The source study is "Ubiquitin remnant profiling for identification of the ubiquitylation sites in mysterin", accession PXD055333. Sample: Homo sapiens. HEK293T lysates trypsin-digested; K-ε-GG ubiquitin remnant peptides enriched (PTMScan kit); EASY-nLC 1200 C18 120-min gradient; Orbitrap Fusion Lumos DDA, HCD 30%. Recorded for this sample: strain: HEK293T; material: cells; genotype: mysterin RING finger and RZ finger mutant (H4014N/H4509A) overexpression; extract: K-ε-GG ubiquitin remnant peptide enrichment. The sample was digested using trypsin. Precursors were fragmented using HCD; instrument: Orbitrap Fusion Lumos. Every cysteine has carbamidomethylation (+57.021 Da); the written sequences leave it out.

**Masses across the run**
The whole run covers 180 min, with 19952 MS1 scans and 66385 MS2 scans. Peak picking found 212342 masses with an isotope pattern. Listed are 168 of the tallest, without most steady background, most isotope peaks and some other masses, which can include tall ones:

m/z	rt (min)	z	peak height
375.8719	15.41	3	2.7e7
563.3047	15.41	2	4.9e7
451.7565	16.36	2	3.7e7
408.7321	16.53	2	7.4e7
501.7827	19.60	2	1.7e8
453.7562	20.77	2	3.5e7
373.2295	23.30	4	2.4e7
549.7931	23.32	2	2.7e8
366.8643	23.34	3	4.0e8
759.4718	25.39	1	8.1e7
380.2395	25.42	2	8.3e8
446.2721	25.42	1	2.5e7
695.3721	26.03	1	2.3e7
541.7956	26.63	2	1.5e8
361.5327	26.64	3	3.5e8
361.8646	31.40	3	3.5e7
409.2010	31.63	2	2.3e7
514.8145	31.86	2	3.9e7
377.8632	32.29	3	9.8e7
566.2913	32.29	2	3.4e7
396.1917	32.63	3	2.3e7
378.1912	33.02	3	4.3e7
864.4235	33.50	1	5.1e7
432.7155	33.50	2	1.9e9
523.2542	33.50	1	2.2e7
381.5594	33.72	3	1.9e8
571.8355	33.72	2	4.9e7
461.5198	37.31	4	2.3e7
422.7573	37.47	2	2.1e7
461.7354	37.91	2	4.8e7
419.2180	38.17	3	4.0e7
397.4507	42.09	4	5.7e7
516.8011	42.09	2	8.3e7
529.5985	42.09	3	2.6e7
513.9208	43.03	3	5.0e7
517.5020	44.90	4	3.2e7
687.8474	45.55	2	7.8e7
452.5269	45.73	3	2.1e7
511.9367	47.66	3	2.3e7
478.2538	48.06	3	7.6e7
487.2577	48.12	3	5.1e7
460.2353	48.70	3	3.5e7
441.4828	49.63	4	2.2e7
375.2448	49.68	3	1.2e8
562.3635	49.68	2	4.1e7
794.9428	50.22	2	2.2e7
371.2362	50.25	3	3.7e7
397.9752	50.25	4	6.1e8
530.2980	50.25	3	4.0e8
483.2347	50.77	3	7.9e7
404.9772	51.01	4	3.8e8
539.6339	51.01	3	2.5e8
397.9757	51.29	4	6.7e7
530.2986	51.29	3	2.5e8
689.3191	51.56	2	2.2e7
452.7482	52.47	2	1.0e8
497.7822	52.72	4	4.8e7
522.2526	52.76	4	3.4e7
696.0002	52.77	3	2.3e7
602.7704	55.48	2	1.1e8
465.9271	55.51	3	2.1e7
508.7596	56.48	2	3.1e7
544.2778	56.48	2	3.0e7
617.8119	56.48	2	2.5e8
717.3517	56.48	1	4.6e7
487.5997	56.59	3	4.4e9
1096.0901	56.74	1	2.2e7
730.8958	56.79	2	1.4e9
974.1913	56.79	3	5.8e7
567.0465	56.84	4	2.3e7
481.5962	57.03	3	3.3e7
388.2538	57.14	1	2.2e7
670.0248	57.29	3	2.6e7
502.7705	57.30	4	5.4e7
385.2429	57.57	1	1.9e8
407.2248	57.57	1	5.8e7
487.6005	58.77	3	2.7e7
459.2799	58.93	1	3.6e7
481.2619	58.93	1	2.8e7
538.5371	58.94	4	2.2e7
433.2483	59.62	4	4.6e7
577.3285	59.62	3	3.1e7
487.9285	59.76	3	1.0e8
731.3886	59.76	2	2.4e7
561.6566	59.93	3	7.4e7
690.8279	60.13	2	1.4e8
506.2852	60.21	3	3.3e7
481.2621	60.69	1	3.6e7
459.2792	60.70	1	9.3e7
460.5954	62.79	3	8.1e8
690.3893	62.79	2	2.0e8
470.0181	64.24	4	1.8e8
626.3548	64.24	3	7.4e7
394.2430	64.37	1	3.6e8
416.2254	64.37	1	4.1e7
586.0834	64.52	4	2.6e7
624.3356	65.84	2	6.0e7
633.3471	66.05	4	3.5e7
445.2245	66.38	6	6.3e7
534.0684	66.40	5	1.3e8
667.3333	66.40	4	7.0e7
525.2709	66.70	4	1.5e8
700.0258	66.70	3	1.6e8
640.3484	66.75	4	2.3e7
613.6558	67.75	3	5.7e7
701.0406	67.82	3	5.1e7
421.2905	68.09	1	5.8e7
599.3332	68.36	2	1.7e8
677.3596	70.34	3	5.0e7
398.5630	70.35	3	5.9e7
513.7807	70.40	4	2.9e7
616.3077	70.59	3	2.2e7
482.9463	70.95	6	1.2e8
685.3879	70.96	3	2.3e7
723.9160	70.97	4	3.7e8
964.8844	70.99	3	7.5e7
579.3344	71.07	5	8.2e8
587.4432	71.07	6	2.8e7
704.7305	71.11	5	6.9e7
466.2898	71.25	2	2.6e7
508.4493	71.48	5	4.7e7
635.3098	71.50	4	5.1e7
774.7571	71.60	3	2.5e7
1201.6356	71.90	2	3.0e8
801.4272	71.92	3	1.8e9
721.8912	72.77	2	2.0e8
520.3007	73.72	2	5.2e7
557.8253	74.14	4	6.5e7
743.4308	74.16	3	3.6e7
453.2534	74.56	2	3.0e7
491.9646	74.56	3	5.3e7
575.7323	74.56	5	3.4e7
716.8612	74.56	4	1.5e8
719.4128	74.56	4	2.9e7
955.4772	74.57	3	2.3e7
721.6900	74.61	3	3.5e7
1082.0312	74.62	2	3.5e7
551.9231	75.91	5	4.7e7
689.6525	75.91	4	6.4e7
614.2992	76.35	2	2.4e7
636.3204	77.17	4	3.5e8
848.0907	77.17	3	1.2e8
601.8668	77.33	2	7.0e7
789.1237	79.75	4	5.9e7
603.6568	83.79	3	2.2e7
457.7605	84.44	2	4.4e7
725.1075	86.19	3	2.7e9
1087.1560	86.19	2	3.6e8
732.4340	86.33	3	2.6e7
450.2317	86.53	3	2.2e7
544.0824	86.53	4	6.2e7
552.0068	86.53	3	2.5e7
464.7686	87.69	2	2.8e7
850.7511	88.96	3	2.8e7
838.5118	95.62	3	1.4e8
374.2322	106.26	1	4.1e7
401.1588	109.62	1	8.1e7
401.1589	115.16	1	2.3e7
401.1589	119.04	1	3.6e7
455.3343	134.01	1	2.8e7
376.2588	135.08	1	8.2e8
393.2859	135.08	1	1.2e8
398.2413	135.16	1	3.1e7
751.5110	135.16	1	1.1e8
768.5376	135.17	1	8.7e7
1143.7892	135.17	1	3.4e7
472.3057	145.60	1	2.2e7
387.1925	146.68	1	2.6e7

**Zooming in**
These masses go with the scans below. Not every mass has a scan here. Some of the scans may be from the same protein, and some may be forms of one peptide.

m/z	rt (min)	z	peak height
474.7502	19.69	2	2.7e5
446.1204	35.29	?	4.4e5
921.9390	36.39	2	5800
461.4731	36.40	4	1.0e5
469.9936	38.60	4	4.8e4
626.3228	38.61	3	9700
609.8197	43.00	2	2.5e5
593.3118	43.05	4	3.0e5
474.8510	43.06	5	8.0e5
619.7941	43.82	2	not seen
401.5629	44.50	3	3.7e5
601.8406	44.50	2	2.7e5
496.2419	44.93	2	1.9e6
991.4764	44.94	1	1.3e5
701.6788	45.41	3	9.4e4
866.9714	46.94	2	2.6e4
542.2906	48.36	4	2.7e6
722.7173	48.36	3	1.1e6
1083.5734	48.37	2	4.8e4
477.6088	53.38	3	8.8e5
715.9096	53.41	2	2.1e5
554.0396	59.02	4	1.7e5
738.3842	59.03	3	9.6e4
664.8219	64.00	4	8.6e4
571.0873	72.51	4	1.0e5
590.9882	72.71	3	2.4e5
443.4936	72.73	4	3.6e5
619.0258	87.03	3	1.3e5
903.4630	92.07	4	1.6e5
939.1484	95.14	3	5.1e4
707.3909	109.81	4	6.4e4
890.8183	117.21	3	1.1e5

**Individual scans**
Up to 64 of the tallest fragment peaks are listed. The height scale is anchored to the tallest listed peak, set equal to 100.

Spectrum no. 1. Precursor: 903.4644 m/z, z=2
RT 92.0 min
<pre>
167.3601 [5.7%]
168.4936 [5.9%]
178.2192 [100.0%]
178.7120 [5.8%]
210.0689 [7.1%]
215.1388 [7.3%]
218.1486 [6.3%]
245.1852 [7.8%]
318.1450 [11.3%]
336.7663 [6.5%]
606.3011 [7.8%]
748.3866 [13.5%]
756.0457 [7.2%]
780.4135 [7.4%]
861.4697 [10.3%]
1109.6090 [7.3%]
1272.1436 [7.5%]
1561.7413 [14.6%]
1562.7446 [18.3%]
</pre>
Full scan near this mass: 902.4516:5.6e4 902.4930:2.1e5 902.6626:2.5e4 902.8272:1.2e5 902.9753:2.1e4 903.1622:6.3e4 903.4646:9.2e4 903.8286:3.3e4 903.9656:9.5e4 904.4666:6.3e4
Ions assigned: y2 +IL (245.1852) | y6 (780.4135) | b13 (1561.7413) | y7-H2O (861.4697) | b3-H2O (318.1450) | b13 M+1 (1562.7446)
Suggested sequence: FSTETTFLVDKYEIL
Probability: 60%
Not ruled out: none
From: Coatomer subunit delta (ARCN1, P48444), if the peptide is right

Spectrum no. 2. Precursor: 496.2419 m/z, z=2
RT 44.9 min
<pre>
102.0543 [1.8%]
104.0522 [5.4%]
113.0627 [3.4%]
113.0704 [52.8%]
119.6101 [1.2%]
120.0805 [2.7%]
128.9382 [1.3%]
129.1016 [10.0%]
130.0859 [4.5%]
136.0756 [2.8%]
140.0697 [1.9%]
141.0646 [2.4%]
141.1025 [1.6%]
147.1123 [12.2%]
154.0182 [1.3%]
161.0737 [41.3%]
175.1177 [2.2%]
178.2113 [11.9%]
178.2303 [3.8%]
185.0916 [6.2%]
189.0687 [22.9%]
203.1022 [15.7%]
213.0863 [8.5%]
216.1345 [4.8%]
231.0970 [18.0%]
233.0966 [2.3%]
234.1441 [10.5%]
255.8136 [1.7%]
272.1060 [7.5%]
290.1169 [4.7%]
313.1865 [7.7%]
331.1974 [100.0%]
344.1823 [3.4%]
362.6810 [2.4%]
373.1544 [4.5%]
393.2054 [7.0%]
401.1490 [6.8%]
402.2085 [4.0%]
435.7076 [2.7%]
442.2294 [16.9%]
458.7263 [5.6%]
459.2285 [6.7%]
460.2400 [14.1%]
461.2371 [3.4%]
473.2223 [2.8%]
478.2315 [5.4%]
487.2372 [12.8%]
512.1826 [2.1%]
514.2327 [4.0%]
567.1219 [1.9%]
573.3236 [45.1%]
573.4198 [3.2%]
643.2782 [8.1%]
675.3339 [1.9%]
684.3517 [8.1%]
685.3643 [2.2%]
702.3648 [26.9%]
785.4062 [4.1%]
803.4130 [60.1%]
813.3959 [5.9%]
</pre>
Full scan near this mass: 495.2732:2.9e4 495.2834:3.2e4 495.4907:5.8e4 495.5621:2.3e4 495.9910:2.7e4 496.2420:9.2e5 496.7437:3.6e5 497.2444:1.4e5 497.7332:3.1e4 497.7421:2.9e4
Ions assigned: y1 +K (147.1123) | y2 +S (234.1441) | y3 +P (331.1974) | y4 +E (460.2400) | y5 +L (573.3236) | y6 +E (702.3648) | y7 +T (803.4130) | y7^2+ (402.2085) | b2 +GM (189.0687) | b3 +T (290.1169) | y1-H2O (129.1016) | y1-NH3 (130.0859) | y2-H2O (216.1345) | y3-H2O (313.1865) | y4-H2O (442.2294) | y6-H2O (684.3517) | y7-H2O (785.4062) | y7-H2O^2+ (393.2054) | y8-H2O^2+ (458.7263) | b3-H2O (272.1060) | b4-H2O (401.1490) | b5-H2O (514.2327) | b6-H2O (643.2782) | a2 (161.0737) | prec-H2O^2+ (487.2372) | int(PS) (185.0916) | int(TE-CO) (203.1022) | int(TE-H2O) (213.0863) | int(TE) (231.0970) | int(MT) (233.0966) | int(TEL) (344.1823) | int(TELE) (473.2223) | E immonium (102.0543) | M immonium (104.0522)
Suggested sequence: GMTELEPSK
Probability: 99%
Not ruled out: none
From: Zinc transporter ZIP10 (SLC39A10, Q9ULF5)

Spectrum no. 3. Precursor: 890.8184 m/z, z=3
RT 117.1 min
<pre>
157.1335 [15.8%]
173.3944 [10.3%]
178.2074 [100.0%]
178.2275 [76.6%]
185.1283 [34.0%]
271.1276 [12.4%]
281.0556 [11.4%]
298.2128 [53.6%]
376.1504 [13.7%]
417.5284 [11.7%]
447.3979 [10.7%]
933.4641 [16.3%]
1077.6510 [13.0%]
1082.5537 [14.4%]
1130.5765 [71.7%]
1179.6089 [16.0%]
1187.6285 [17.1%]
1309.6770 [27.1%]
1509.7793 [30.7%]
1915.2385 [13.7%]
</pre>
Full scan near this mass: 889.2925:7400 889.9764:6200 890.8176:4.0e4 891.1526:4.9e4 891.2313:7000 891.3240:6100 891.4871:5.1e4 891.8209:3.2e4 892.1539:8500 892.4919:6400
Ions assigned: y11 (1309.6770) | y13 +TV (1509.7793) | y19^2+ (1130.5765) | b2 +AL (185.1283) | b3 +L (298.2128) | a2 (157.1335) | int(PDY) (376.1504)
Suggested sequence: ALLLPDYYLVTVMLSGIKCPTFR
Probability: 60%
Not ruled out: none
From: Staphylococcal nuclease domain-containing protein 1 (SND1, Q7KZF4), if the peptide is right

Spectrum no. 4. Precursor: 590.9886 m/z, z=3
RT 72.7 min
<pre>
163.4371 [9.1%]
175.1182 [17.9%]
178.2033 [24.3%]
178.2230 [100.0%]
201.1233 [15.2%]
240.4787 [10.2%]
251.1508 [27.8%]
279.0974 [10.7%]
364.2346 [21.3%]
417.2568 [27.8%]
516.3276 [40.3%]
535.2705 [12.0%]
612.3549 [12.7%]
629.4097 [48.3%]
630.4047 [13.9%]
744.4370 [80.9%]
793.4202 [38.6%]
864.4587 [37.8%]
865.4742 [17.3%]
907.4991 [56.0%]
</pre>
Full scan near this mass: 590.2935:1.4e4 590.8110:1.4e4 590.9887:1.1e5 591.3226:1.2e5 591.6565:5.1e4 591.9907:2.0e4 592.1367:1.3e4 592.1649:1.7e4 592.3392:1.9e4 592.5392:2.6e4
Ions assigned: y1 +R (175.1182) | y2 +K(+114.04) (417.2568) | y3 +V (516.3276) | y4 +L (629.4097) | y5 +D (744.4370) | y6 +Y (907.4991) | b2 +LH (251.1508) | b3 +L (364.2346) | b7 (793.4202) | b8 +A (864.4587) | int(LS) (201.1233) | int(YD) (279.0974)
Suggested sequence: LHLSLNDAYDLVK(+114.04)R
Probability: 99%
Not ruled out: none
From: Dual specificity protein phosphatase 9 (DUSP9, Q99956)

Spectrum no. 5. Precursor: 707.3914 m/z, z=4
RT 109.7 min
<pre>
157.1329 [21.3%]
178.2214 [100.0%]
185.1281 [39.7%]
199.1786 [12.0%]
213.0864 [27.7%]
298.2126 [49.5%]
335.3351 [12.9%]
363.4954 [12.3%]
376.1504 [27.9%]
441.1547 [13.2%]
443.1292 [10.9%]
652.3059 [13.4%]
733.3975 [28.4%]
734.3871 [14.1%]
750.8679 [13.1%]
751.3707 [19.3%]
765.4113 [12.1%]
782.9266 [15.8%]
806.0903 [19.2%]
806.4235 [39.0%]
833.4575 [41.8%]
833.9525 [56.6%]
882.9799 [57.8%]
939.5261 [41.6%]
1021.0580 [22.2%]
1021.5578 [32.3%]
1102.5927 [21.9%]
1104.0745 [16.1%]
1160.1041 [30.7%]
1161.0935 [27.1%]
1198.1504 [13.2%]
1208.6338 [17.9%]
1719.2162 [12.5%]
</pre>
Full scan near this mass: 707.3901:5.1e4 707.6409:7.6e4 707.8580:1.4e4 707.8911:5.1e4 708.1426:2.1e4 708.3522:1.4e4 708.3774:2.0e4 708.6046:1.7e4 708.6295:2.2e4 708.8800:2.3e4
Ions assigned: y12^2+ (733.3975) | y13^2+ +V (782.9266) | y14^2+ +T (833.4575) | y15^2+ +V (882.9799) | y16^2+ +L (939.5261) | y17^2+ +Y (1021.0580) | y18^2+ +Y (1102.5927) | y19^2+ +D (1160.1041) | y20^2+ +P (1208.6338) | y20^3+ (806.0903) | b2 +AL (185.1281) | b3 +L (298.2126) | a2 (157.1329) | int(PD) (213.0864) | int(PDY) (376.1504) | int(PDYYLV) (751.3707) | y20^3+ M+1 (806.4235) | y14^2+ M+1 (833.9525) | y17^2+ M+1 (1021.5578)
Suggested sequence: ALLLPDYYLVTVMLSGIKCPTFRR
Probability: 90%
Not ruled out: none
From: Staphylococcal nuclease domain-containing protein 1 (SND1, Q7KZF4)

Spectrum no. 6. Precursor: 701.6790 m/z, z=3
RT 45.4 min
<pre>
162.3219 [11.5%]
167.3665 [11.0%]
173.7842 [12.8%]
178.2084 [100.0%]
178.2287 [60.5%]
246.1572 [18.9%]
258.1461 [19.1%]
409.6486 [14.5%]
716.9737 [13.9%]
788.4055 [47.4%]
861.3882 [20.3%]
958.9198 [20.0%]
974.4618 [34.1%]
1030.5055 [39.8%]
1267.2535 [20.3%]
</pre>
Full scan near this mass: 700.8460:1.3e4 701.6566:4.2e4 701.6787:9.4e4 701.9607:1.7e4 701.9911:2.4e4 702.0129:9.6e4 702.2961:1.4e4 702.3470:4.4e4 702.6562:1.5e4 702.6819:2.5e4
Ions assigned: y2 +AR (246.1572) | y7 (788.4055) | y9 +NQ (1030.5055) | b7 (974.4618)
Suggested sequence: YK(+114.04)ENPDIVNQSQQAQAR
Probability: 90%
Not ruled out: none
From: E3 ubiquitin-protein ligase ARIH2 (ARIH2, O95376)

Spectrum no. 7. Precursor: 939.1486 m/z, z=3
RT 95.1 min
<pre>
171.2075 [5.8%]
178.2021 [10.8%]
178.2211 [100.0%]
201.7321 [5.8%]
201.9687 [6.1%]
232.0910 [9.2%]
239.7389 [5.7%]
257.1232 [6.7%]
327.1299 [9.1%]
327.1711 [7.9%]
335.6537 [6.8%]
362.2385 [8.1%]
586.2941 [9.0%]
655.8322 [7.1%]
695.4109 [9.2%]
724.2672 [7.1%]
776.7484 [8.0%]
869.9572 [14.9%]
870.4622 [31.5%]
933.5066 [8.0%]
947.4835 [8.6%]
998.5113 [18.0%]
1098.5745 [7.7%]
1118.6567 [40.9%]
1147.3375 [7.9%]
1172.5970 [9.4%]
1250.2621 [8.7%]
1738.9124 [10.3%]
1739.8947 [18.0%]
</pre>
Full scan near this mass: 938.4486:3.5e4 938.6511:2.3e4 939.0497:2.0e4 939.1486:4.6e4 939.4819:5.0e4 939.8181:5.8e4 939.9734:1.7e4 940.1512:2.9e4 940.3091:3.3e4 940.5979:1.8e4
Ions assigned: y3 +SKK (362.2385) | y6 +SFV (695.4109) | y10 (1118.6567) | y15 (1738.9124) | y15^2+ (869.9572) | b3 +SGS (232.0910) | b4-H2O (327.1711) | int(AGQ) (257.1232) | int(PND) (327.1299)
Suggested sequence: SGSLEFSIAGQPNDFFPVQVSFVSKK
Probability: 60%
Not ruled out: none
From: Coatomer subunit delta (ARCN1, P48444), if the peptide is right

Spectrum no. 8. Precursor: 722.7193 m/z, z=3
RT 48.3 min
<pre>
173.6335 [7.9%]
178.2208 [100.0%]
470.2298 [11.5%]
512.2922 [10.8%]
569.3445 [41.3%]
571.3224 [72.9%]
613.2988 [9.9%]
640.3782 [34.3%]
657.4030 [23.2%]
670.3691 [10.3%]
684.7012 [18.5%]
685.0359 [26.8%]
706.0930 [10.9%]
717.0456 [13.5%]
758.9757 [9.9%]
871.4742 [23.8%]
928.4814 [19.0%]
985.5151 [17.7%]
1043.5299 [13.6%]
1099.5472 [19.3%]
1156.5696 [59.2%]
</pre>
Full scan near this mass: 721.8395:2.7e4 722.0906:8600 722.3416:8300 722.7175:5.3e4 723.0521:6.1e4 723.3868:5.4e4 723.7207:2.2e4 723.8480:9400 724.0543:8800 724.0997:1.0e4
Ions assigned: y5 (571.3224) | y9 (871.4742) | y10 +G (928.4814) | y11 +G (985.5151) | y13 +GG (1099.5472) | y14 +G (1156.5696) | b5 (569.3445) | b6 +A (640.3782) | prec-NH3^3+ (717.0456)
Suggested sequence: RGEIIAK(+114.04)QGGGGGGGSVPGIER
Probability: 90%
Not ruled out: none
From: Heterogeneous nuclear ribonucleoprotein M (HNRNPM, P52272)

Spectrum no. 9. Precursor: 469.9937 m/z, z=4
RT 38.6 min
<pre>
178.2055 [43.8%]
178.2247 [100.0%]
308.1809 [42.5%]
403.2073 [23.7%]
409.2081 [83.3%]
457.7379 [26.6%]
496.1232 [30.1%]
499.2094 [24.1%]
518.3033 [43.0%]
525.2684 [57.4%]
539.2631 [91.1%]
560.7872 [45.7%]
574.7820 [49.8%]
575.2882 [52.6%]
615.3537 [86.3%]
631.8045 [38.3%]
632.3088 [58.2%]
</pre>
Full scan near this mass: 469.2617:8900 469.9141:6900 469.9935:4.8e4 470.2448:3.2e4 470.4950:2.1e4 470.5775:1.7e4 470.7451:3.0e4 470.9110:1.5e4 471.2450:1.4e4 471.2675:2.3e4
Ions assigned: y3 +TK(+114.04)R (518.3033) | y4 +P (615.3537) | y4^2+ (308.1809) | b7^2+ (409.2081) | b8^2+ +P (457.7379) | b9^2+ +Y (539.2631) | b10^2+ +A (574.7820) | b11^2+ +N (631.8045) | b10^2+ M+1 (575.2882) | b11^2+ M+1 (632.3088)
Suggested sequence: RGGNRFEPYANPTK(+114.04)R
Probability: 90%
Not ruled out: none
From: Heterogeneous nuclear ribonucleoprotein M (HNRNPM, P52272)

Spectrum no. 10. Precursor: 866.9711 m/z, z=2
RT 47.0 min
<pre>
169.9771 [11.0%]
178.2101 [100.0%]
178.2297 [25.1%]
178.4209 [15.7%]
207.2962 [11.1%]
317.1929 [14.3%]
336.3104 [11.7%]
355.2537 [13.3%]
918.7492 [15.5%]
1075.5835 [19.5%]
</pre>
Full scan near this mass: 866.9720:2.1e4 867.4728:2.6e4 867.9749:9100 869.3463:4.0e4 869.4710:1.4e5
Ions assigned: y3 +AAR (317.1929) | y10 (1075.5835)
Suggested sequence: STGK(+114.04)GIVEFASKPAAR
Probability: 55%
Not ruled out: STGKGIVEFASK(+114.04)PAAR, probability 5%
The fragments leave the site open.
From: Splicing factor, proline- and glutamine-rich (SFPQ, P23246), if the peptide is right

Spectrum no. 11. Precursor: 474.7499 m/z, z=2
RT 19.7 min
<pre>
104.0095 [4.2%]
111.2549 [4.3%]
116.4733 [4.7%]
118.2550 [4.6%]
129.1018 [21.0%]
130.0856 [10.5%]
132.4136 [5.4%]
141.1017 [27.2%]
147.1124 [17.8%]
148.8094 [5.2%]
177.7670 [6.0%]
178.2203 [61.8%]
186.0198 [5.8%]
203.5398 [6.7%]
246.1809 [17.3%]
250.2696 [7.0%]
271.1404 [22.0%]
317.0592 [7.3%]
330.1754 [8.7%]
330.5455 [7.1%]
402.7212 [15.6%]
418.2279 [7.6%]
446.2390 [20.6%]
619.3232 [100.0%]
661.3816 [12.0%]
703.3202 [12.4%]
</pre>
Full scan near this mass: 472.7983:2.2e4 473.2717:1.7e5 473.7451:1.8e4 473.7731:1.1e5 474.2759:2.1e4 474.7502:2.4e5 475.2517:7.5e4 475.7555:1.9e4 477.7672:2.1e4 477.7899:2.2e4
Ions assigned: y1 +K (147.1124) | y2 +V (246.1809) | y6 (619.3232) | b2 +SK(+114.04) (330.1754) | b6 (703.3202) | y1-H2O (129.1018) | y1-NH3 (130.0856)
Suggested sequence: SK(+114.04)GCGVVK
Probability: 90%
Not ruled out: none
From: Heterogeneous nuclear ribonucleoprotein M (HNRNPM, P52272)

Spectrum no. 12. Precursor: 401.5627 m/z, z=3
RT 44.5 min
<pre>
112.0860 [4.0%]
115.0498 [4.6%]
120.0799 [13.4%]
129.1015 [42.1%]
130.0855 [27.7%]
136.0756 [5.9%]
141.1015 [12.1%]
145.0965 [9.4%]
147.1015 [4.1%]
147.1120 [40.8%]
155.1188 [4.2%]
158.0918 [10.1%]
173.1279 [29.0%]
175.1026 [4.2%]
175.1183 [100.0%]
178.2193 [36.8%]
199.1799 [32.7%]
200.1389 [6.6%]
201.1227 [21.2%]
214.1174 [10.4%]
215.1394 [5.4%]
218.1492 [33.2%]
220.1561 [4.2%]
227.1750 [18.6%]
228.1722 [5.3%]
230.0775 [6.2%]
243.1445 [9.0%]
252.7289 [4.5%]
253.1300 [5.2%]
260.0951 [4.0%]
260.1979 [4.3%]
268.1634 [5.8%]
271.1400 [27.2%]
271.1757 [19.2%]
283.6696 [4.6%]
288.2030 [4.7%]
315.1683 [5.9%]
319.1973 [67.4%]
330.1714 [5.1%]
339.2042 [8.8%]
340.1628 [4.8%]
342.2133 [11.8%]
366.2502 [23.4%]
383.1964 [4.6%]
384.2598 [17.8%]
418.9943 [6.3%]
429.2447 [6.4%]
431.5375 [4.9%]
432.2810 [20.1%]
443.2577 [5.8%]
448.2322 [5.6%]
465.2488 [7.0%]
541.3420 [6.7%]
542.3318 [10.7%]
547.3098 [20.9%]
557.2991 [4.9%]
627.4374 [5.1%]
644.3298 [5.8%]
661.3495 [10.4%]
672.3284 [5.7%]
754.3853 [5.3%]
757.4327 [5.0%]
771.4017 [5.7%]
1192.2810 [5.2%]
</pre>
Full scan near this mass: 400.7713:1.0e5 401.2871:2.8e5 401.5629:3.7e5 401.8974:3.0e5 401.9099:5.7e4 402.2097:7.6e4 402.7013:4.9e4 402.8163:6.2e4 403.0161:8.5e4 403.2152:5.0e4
Ions assigned: y1 +K (147.1120) | y2 +A (218.1492) | y3 +T (319.1973) | y4 +I (432.2810) | y5 +D (547.3098) | y6 +N (661.3495) | b2 +VK(+114.04) (342.2133) | b3 +S (429.2447) | b4 +L (542.3318) | b6 +ND (771.4017) | y1-H2O (129.1015) | y1-NH3 (130.0855) | y2-H2O (200.1389) | y2-NH3 (201.1227) | y6-NH3 (644.3298) | int(SLN) (315.1683) | int(K(+114.04)SL) (443.2577)
Suggested sequence: VK(+114.04)SLNDITAK
Probability: 99%
Not ruled out: none
From: ATP synthase peripheral stalk subunit OSCP, mitochondrial (ATP5PO, P48047)

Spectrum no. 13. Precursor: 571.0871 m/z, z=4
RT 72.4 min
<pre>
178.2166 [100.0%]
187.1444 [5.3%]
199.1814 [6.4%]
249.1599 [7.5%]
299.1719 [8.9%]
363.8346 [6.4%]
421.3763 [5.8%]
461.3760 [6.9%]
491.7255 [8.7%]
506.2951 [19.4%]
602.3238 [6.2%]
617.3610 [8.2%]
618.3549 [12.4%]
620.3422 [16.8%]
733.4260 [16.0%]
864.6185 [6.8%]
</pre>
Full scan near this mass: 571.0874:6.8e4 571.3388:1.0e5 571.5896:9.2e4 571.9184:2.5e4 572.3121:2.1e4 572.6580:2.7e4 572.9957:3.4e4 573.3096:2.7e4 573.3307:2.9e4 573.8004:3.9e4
Ions assigned: y4 (506.2951) | y5 +N (620.3422) | y6 +L (733.4260) | b3 +VAQ (299.1719)
Suggested sequence: VAQILKEPK(+114.04)VAASVLNPYVK
Probability: 30%
Not ruled out: VAQILK(+114.04)EPKVAASVLNPYVK, probability 30%
The fragments leave the site open.
From: ATP synthase peripheral stalk subunit OSCP, mitochondrial (ATP5PO, P48047), if the peptide is right

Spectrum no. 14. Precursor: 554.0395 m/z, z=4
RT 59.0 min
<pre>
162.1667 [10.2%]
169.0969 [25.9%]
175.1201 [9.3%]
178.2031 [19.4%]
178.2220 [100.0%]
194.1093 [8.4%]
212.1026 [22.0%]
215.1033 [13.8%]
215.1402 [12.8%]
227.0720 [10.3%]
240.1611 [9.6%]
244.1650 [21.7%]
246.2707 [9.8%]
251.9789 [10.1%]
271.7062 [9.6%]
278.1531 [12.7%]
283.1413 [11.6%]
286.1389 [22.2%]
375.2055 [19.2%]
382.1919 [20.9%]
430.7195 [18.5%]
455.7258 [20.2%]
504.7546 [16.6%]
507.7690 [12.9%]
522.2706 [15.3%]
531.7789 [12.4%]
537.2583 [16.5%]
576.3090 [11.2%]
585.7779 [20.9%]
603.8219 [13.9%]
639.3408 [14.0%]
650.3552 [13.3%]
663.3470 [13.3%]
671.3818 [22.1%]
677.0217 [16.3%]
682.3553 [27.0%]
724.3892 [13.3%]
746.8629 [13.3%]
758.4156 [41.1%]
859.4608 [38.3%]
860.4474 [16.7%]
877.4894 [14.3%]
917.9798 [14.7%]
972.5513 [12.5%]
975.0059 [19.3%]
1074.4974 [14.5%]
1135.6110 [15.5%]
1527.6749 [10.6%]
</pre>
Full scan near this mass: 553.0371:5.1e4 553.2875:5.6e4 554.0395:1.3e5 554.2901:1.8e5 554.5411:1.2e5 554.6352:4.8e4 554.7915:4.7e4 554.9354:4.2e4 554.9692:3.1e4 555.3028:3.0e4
Ions assigned: y2 +PK (244.1650) | y5 +GK(+114.04)Q (671.3818) | y6 +S (758.4156) | y7 +T (859.4608) | y8 +L (972.5513) | y9 +Y (1135.6110) | y17^3+ (682.3553) | b2 +AP (169.0969) | int(PNA) (283.1413)
Suggested sequence: APPNATLEHFYLTSGK(+114.04)QPK
Probability: 90%
Not ruled out: none
From: Ceramide synthase 2 (CERS2, Q96G23)

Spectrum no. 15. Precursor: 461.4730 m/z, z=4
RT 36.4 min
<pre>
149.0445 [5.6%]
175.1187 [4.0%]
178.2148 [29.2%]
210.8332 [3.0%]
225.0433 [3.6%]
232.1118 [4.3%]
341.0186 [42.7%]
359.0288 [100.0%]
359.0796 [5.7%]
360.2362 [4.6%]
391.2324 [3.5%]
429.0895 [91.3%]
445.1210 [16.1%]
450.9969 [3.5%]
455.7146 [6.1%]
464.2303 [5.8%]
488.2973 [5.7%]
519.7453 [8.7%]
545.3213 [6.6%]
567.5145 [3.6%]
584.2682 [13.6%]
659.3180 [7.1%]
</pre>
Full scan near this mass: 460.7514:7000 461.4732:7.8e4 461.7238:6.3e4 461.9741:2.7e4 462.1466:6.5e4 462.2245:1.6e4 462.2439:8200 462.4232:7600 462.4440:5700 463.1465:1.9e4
Ions assigned: y1 +R (175.1187) | y3 +QK(+114.04) (545.3213) | b5 (659.3180) | b7^2+ +HN (455.7146) | b8^2+ +Q (519.7453) | b9^2+ +E (584.2682)
Suggested sequence: RMEELHNQEMQK(+114.04)R
Probability: 90%
Not ruled out: none
From: Splicing factor, proline- and glutamine-rich (SFPQ, P23246)

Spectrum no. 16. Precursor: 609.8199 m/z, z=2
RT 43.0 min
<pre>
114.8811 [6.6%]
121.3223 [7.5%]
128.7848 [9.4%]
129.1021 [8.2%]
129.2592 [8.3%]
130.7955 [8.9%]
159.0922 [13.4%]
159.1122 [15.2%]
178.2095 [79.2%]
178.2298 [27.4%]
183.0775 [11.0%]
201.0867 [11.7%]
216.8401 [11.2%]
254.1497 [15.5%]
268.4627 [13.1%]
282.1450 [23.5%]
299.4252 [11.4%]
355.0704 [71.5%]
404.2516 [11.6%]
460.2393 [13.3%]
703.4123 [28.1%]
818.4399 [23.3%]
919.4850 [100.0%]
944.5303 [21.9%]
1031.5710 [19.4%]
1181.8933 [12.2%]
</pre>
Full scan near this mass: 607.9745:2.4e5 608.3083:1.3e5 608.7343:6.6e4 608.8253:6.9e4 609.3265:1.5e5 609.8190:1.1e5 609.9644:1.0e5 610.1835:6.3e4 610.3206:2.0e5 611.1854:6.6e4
Ions assigned: y4 (404.2516) | y6 +GK(+114.04) (703.4123) | y7 +D (818.4399) | y8 +T (919.4850) | b2 +(+42.01)-AS (201.0867) | y1-H2O (129.1021) | b2-H2O (183.0775) | b3-H2O (282.1450)
Suggested sequence: (+42.01)-ASVTDGK(+114.04)TGVK
Probability: 99%
Not ruled out: none
From: Ras-related protein Rab-3B (RAB3B, P20337)

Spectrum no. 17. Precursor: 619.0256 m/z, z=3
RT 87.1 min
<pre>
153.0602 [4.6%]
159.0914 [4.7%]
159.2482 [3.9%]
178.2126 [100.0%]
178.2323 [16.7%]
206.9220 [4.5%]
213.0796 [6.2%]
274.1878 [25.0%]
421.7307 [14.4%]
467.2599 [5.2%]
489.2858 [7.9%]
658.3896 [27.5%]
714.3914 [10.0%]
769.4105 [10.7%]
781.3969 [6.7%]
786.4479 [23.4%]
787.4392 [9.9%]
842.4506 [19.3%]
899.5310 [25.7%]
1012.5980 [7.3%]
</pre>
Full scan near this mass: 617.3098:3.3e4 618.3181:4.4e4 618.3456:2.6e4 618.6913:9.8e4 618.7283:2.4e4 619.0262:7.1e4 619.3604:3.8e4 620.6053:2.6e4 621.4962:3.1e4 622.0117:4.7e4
Ions assigned: none made
Suggested sequence: no reliable match

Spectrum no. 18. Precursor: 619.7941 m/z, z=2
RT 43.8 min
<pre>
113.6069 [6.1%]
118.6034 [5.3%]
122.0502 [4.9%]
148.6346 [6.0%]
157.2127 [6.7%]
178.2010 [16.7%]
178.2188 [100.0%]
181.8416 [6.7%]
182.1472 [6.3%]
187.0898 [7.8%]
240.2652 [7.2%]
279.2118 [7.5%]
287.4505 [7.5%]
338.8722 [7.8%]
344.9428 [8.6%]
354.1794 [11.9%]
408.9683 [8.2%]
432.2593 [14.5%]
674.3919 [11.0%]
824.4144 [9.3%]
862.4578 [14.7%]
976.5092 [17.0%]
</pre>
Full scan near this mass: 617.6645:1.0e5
Ions assigned: y4 (432.2593) | y5 +K(+114.04) (674.3919) | y7 +GM (862.4578) | y8 +N (976.5092)
Suggested sequence: MMNGMK(+114.04)LSGR
Probability: 90%
Not ruled out: none
From: Heterogeneous nuclear ribonucleoprotein M (HNRNPM, P52272)

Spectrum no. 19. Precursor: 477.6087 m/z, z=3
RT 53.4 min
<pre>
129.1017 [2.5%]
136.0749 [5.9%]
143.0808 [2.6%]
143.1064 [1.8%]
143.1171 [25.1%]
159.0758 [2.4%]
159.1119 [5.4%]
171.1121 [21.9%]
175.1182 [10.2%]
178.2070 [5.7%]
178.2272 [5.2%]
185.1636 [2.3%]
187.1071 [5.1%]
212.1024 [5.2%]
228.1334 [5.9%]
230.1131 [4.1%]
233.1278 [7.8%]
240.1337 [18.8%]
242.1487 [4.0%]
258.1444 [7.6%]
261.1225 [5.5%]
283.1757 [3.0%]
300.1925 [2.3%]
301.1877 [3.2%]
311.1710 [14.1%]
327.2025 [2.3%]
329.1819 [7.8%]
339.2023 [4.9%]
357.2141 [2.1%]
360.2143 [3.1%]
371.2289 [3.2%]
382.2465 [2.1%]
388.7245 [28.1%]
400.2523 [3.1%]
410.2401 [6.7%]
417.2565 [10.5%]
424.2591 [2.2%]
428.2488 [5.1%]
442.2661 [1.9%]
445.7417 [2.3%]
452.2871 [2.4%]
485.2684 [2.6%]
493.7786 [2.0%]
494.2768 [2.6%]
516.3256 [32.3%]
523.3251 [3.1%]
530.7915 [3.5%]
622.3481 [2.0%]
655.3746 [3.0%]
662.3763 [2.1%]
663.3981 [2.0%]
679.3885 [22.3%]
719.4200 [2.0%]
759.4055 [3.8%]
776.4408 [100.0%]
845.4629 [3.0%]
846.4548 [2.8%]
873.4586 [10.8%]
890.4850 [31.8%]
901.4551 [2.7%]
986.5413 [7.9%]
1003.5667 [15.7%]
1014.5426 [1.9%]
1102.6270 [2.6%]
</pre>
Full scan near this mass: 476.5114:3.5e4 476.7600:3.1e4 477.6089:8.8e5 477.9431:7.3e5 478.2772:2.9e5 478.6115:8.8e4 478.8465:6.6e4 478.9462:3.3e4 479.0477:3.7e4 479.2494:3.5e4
Ions assigned: y1 +R (175.1182) | y2 +K(+114.04) (417.2565) | y3 +V (516.3256) | y4 +Y (679.3885) | y5 +P (776.4408) | y5^2+ (388.7245) | y6 +N (890.4850) | y6^2+ (445.7417) | y7 +L (1003.5667) | y8 +V (1102.6270) | b2 +VA (171.1121) | b3 +A (242.1487) | b4 +S (329.1819) | b5 +V (428.2488) | b7 +LN (655.3746) | y5-NH3 (759.4055) | y6-NH3 (873.4586) | y7-NH3 (986.5413) | y7-NH3^2+ (493.7786) | y10-NH3^2+ (622.3481) | b4-H2O (311.1710) | b5-H2O (410.2401) | b6-H2O (523.3251) | a2 (143.1171) | a4 (301.1877) | a5 (400.2523) | int(AA) (143.0808) | int(AS) (159.0758) | int(SV-CO) (159.1119) | int(SV) (187.1071) | int(NP) (212.1024) | int(LN) (228.1334) | int(AAS) (230.1131) | int(PY-CO) (233.1278) | int(ASV-H2O) (240.1337) | int(ASV) (258.1444) | int(PY) (261.1225) | int(SVL) (300.1925) | int(VLN) (327.2025) | int(ASVL) (371.2289) | Y immonium (136.0749)
Suggested sequence: VAASVLNPYVK(+114.04)R
Probability: 99%
Not ruled out: none
From: ATP synthase peripheral stalk subunit OSCP, mitochondrial (ATP5PO, P48047)

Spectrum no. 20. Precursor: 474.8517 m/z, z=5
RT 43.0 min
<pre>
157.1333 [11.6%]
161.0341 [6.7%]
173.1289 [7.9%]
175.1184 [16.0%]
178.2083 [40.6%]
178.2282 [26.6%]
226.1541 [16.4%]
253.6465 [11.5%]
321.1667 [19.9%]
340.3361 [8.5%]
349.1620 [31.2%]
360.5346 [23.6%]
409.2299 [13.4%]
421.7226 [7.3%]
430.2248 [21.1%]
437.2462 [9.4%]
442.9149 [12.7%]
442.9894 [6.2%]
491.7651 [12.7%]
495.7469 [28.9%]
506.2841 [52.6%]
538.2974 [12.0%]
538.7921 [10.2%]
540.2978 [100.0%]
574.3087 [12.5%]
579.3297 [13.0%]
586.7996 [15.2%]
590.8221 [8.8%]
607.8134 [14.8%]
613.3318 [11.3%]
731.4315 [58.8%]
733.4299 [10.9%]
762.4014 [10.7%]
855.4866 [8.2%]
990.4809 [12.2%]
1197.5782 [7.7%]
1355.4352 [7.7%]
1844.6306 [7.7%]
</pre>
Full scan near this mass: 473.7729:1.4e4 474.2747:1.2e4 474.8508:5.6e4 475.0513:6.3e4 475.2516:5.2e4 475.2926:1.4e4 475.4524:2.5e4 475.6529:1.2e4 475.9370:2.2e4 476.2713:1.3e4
Ions assigned: y1 +R (175.1184) | y3 +PH (409.2299) | y4 +P (506.2841) | y4^2+ (253.6465) | y6 +PK (731.4315) | y9^2+ +GGH (491.7651) | y10^2+ +P (540.2978) | y10^3+ (360.5346) | y11^2+ +T (590.8221) | b12 (990.4809) | b12^2+ (495.7469) | b14-H2O^2+ (586.7996) | int(PK) (226.1541) | int(PGGH) (349.1620) | int(PGGHPK) (574.3087)
Suggested sequence: MPGGPKPGGGPGLSTPGGHPKPPHR
Probability: 90%
Not ruled out: none
From: Splicing factor, proline- and glutamine-rich (SFPQ, P23246)

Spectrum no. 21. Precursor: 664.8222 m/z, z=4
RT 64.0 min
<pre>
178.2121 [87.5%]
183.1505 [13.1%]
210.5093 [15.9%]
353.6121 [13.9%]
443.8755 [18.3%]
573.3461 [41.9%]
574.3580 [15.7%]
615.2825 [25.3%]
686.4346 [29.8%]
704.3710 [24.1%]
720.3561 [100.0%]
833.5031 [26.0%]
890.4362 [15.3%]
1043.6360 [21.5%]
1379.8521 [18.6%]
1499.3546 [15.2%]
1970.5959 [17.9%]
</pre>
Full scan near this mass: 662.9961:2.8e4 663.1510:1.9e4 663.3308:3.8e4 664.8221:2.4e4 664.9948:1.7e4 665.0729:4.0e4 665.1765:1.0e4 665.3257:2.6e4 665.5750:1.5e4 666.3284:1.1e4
Ions assigned: y6 (704.3710) | y7 +W (890.4362) | y10^2+ +SDH (615.2825) | y12^2+ +PI (720.3561)
Suggested sequence: NGDFHYK(+114.04)QIPISDHWSQNLSR
Probability: 60%
Not ruled out: none
From: Dual specificity protein phosphatase 9 (DUSP9, Q99956), if the peptide is right

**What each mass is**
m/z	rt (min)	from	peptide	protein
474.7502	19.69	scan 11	SK(+114.04)GCGVVK	HNRNPM
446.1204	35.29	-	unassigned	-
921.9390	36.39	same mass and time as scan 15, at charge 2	RMEELHNQEMQK(+114.04)R	SFPQ
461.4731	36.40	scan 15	RMEELHNQEMQK(+114.04)R	SFPQ
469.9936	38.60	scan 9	RGGNRFEPYANPTK(+114.04)R	HNRNPM
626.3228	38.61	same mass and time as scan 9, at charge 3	RGGNRFEPYANPTK(+114.04)R	HNRNPM
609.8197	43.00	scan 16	(+42.01)-ASVTDGK(+114.04)TGVK	RAB3B
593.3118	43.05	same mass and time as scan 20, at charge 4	MPGGPKPGGGPGLSTPGGHPKPPHR	SFPQ
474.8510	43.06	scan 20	MPGGPKPGGGPGLSTPGGHPKPPHR	SFPQ
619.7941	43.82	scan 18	MMNGMK(+114.04)LSGR	HNRNPM
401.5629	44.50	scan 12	VK(+114.04)SLNDITAK	ATP5PO
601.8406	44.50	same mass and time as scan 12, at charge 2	VK(+114.04)SLNDITAK	ATP5PO
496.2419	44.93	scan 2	GMTELEPSK	SLC39A10
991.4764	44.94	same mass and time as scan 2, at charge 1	GMTELEPSK	SLC39A10
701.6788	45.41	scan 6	YK(+114.04)ENPDIVNQSQQAQAR	ARIH2
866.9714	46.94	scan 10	STGK(+114.04)GIVEFASKPAAR (uncertain)	SFPQ, if the peptide is right
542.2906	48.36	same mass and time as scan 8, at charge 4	RGEIIAK(+114.04)QGGGGGGGSVPGIER	HNRNPM
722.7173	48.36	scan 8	RGEIIAK(+114.04)QGGGGGGGSVPGIER	HNRNPM
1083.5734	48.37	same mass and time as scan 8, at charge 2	RGEIIAK(+114.04)QGGGGGGGSVPGIER	HNRNPM
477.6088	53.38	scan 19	VAASVLNPYVK(+114.04)R	ATP5PO
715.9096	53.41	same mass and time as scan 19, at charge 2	VAASVLNPYVK(+114.04)R	ATP5PO
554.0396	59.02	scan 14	APPNATLEHFYLTSGK(+114.04)QPK	CERS2
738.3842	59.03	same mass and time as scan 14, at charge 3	APPNATLEHFYLTSGK(+114.04)QPK	CERS2
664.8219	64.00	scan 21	NGDFHYK(+114.04)QIPISDHWSQNLSR (uncertain)	DUSP9, if the peptide is right
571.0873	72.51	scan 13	VAQILKEPK(+114.04)VAASVLNPYVK (only a guess)	ATP5PO, if the peptide is right
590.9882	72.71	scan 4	LHLSLNDAYDLVK(+114.04)R	DUSP9
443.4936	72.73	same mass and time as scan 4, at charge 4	LHLSLNDAYDLVK(+114.04)R	DUSP9
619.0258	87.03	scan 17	unassigned	-
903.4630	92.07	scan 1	FSTETTFLVDKYEIL (uncertain)	ARCN1, if the peptide is right
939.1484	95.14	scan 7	SGSLEFSIAGQPNDFFPVQVSFVSKK (uncertain)	ARCN1, if the peptide is right
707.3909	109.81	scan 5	ALLLPDYYLVTVMLSGIKCPTFRR	SND1
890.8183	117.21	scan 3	ALLLPDYYLVTVMLSGIKCPTFR (uncertain)	SND1, if the peptide is right

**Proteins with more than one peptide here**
- Scans 8, 9, 11 and 18: 4 peptides of Heterogeneous nuclear ribonucleoprotein M (HNRNPM, P52272). These scans cover residues 56-70, 382-403, 691-698 and 711-720 of its 730 residues.
- Scans 12 and 19: 2 peptides of ATP synthase peripheral stalk subunit OSCP, mitochondrial (ATP5PO, P48047). These scans cover residues 74-85 and 89-98 of its 213 residues. Scan 13 may belong here too.
- Scans 15 and 20: 2 peptides of Splicing factor, proline- and glutamine-rich (SFPQ, P23246). These scans cover residues 212-236 and 548-560 of its 707 residues. Scan 10 may belong here too.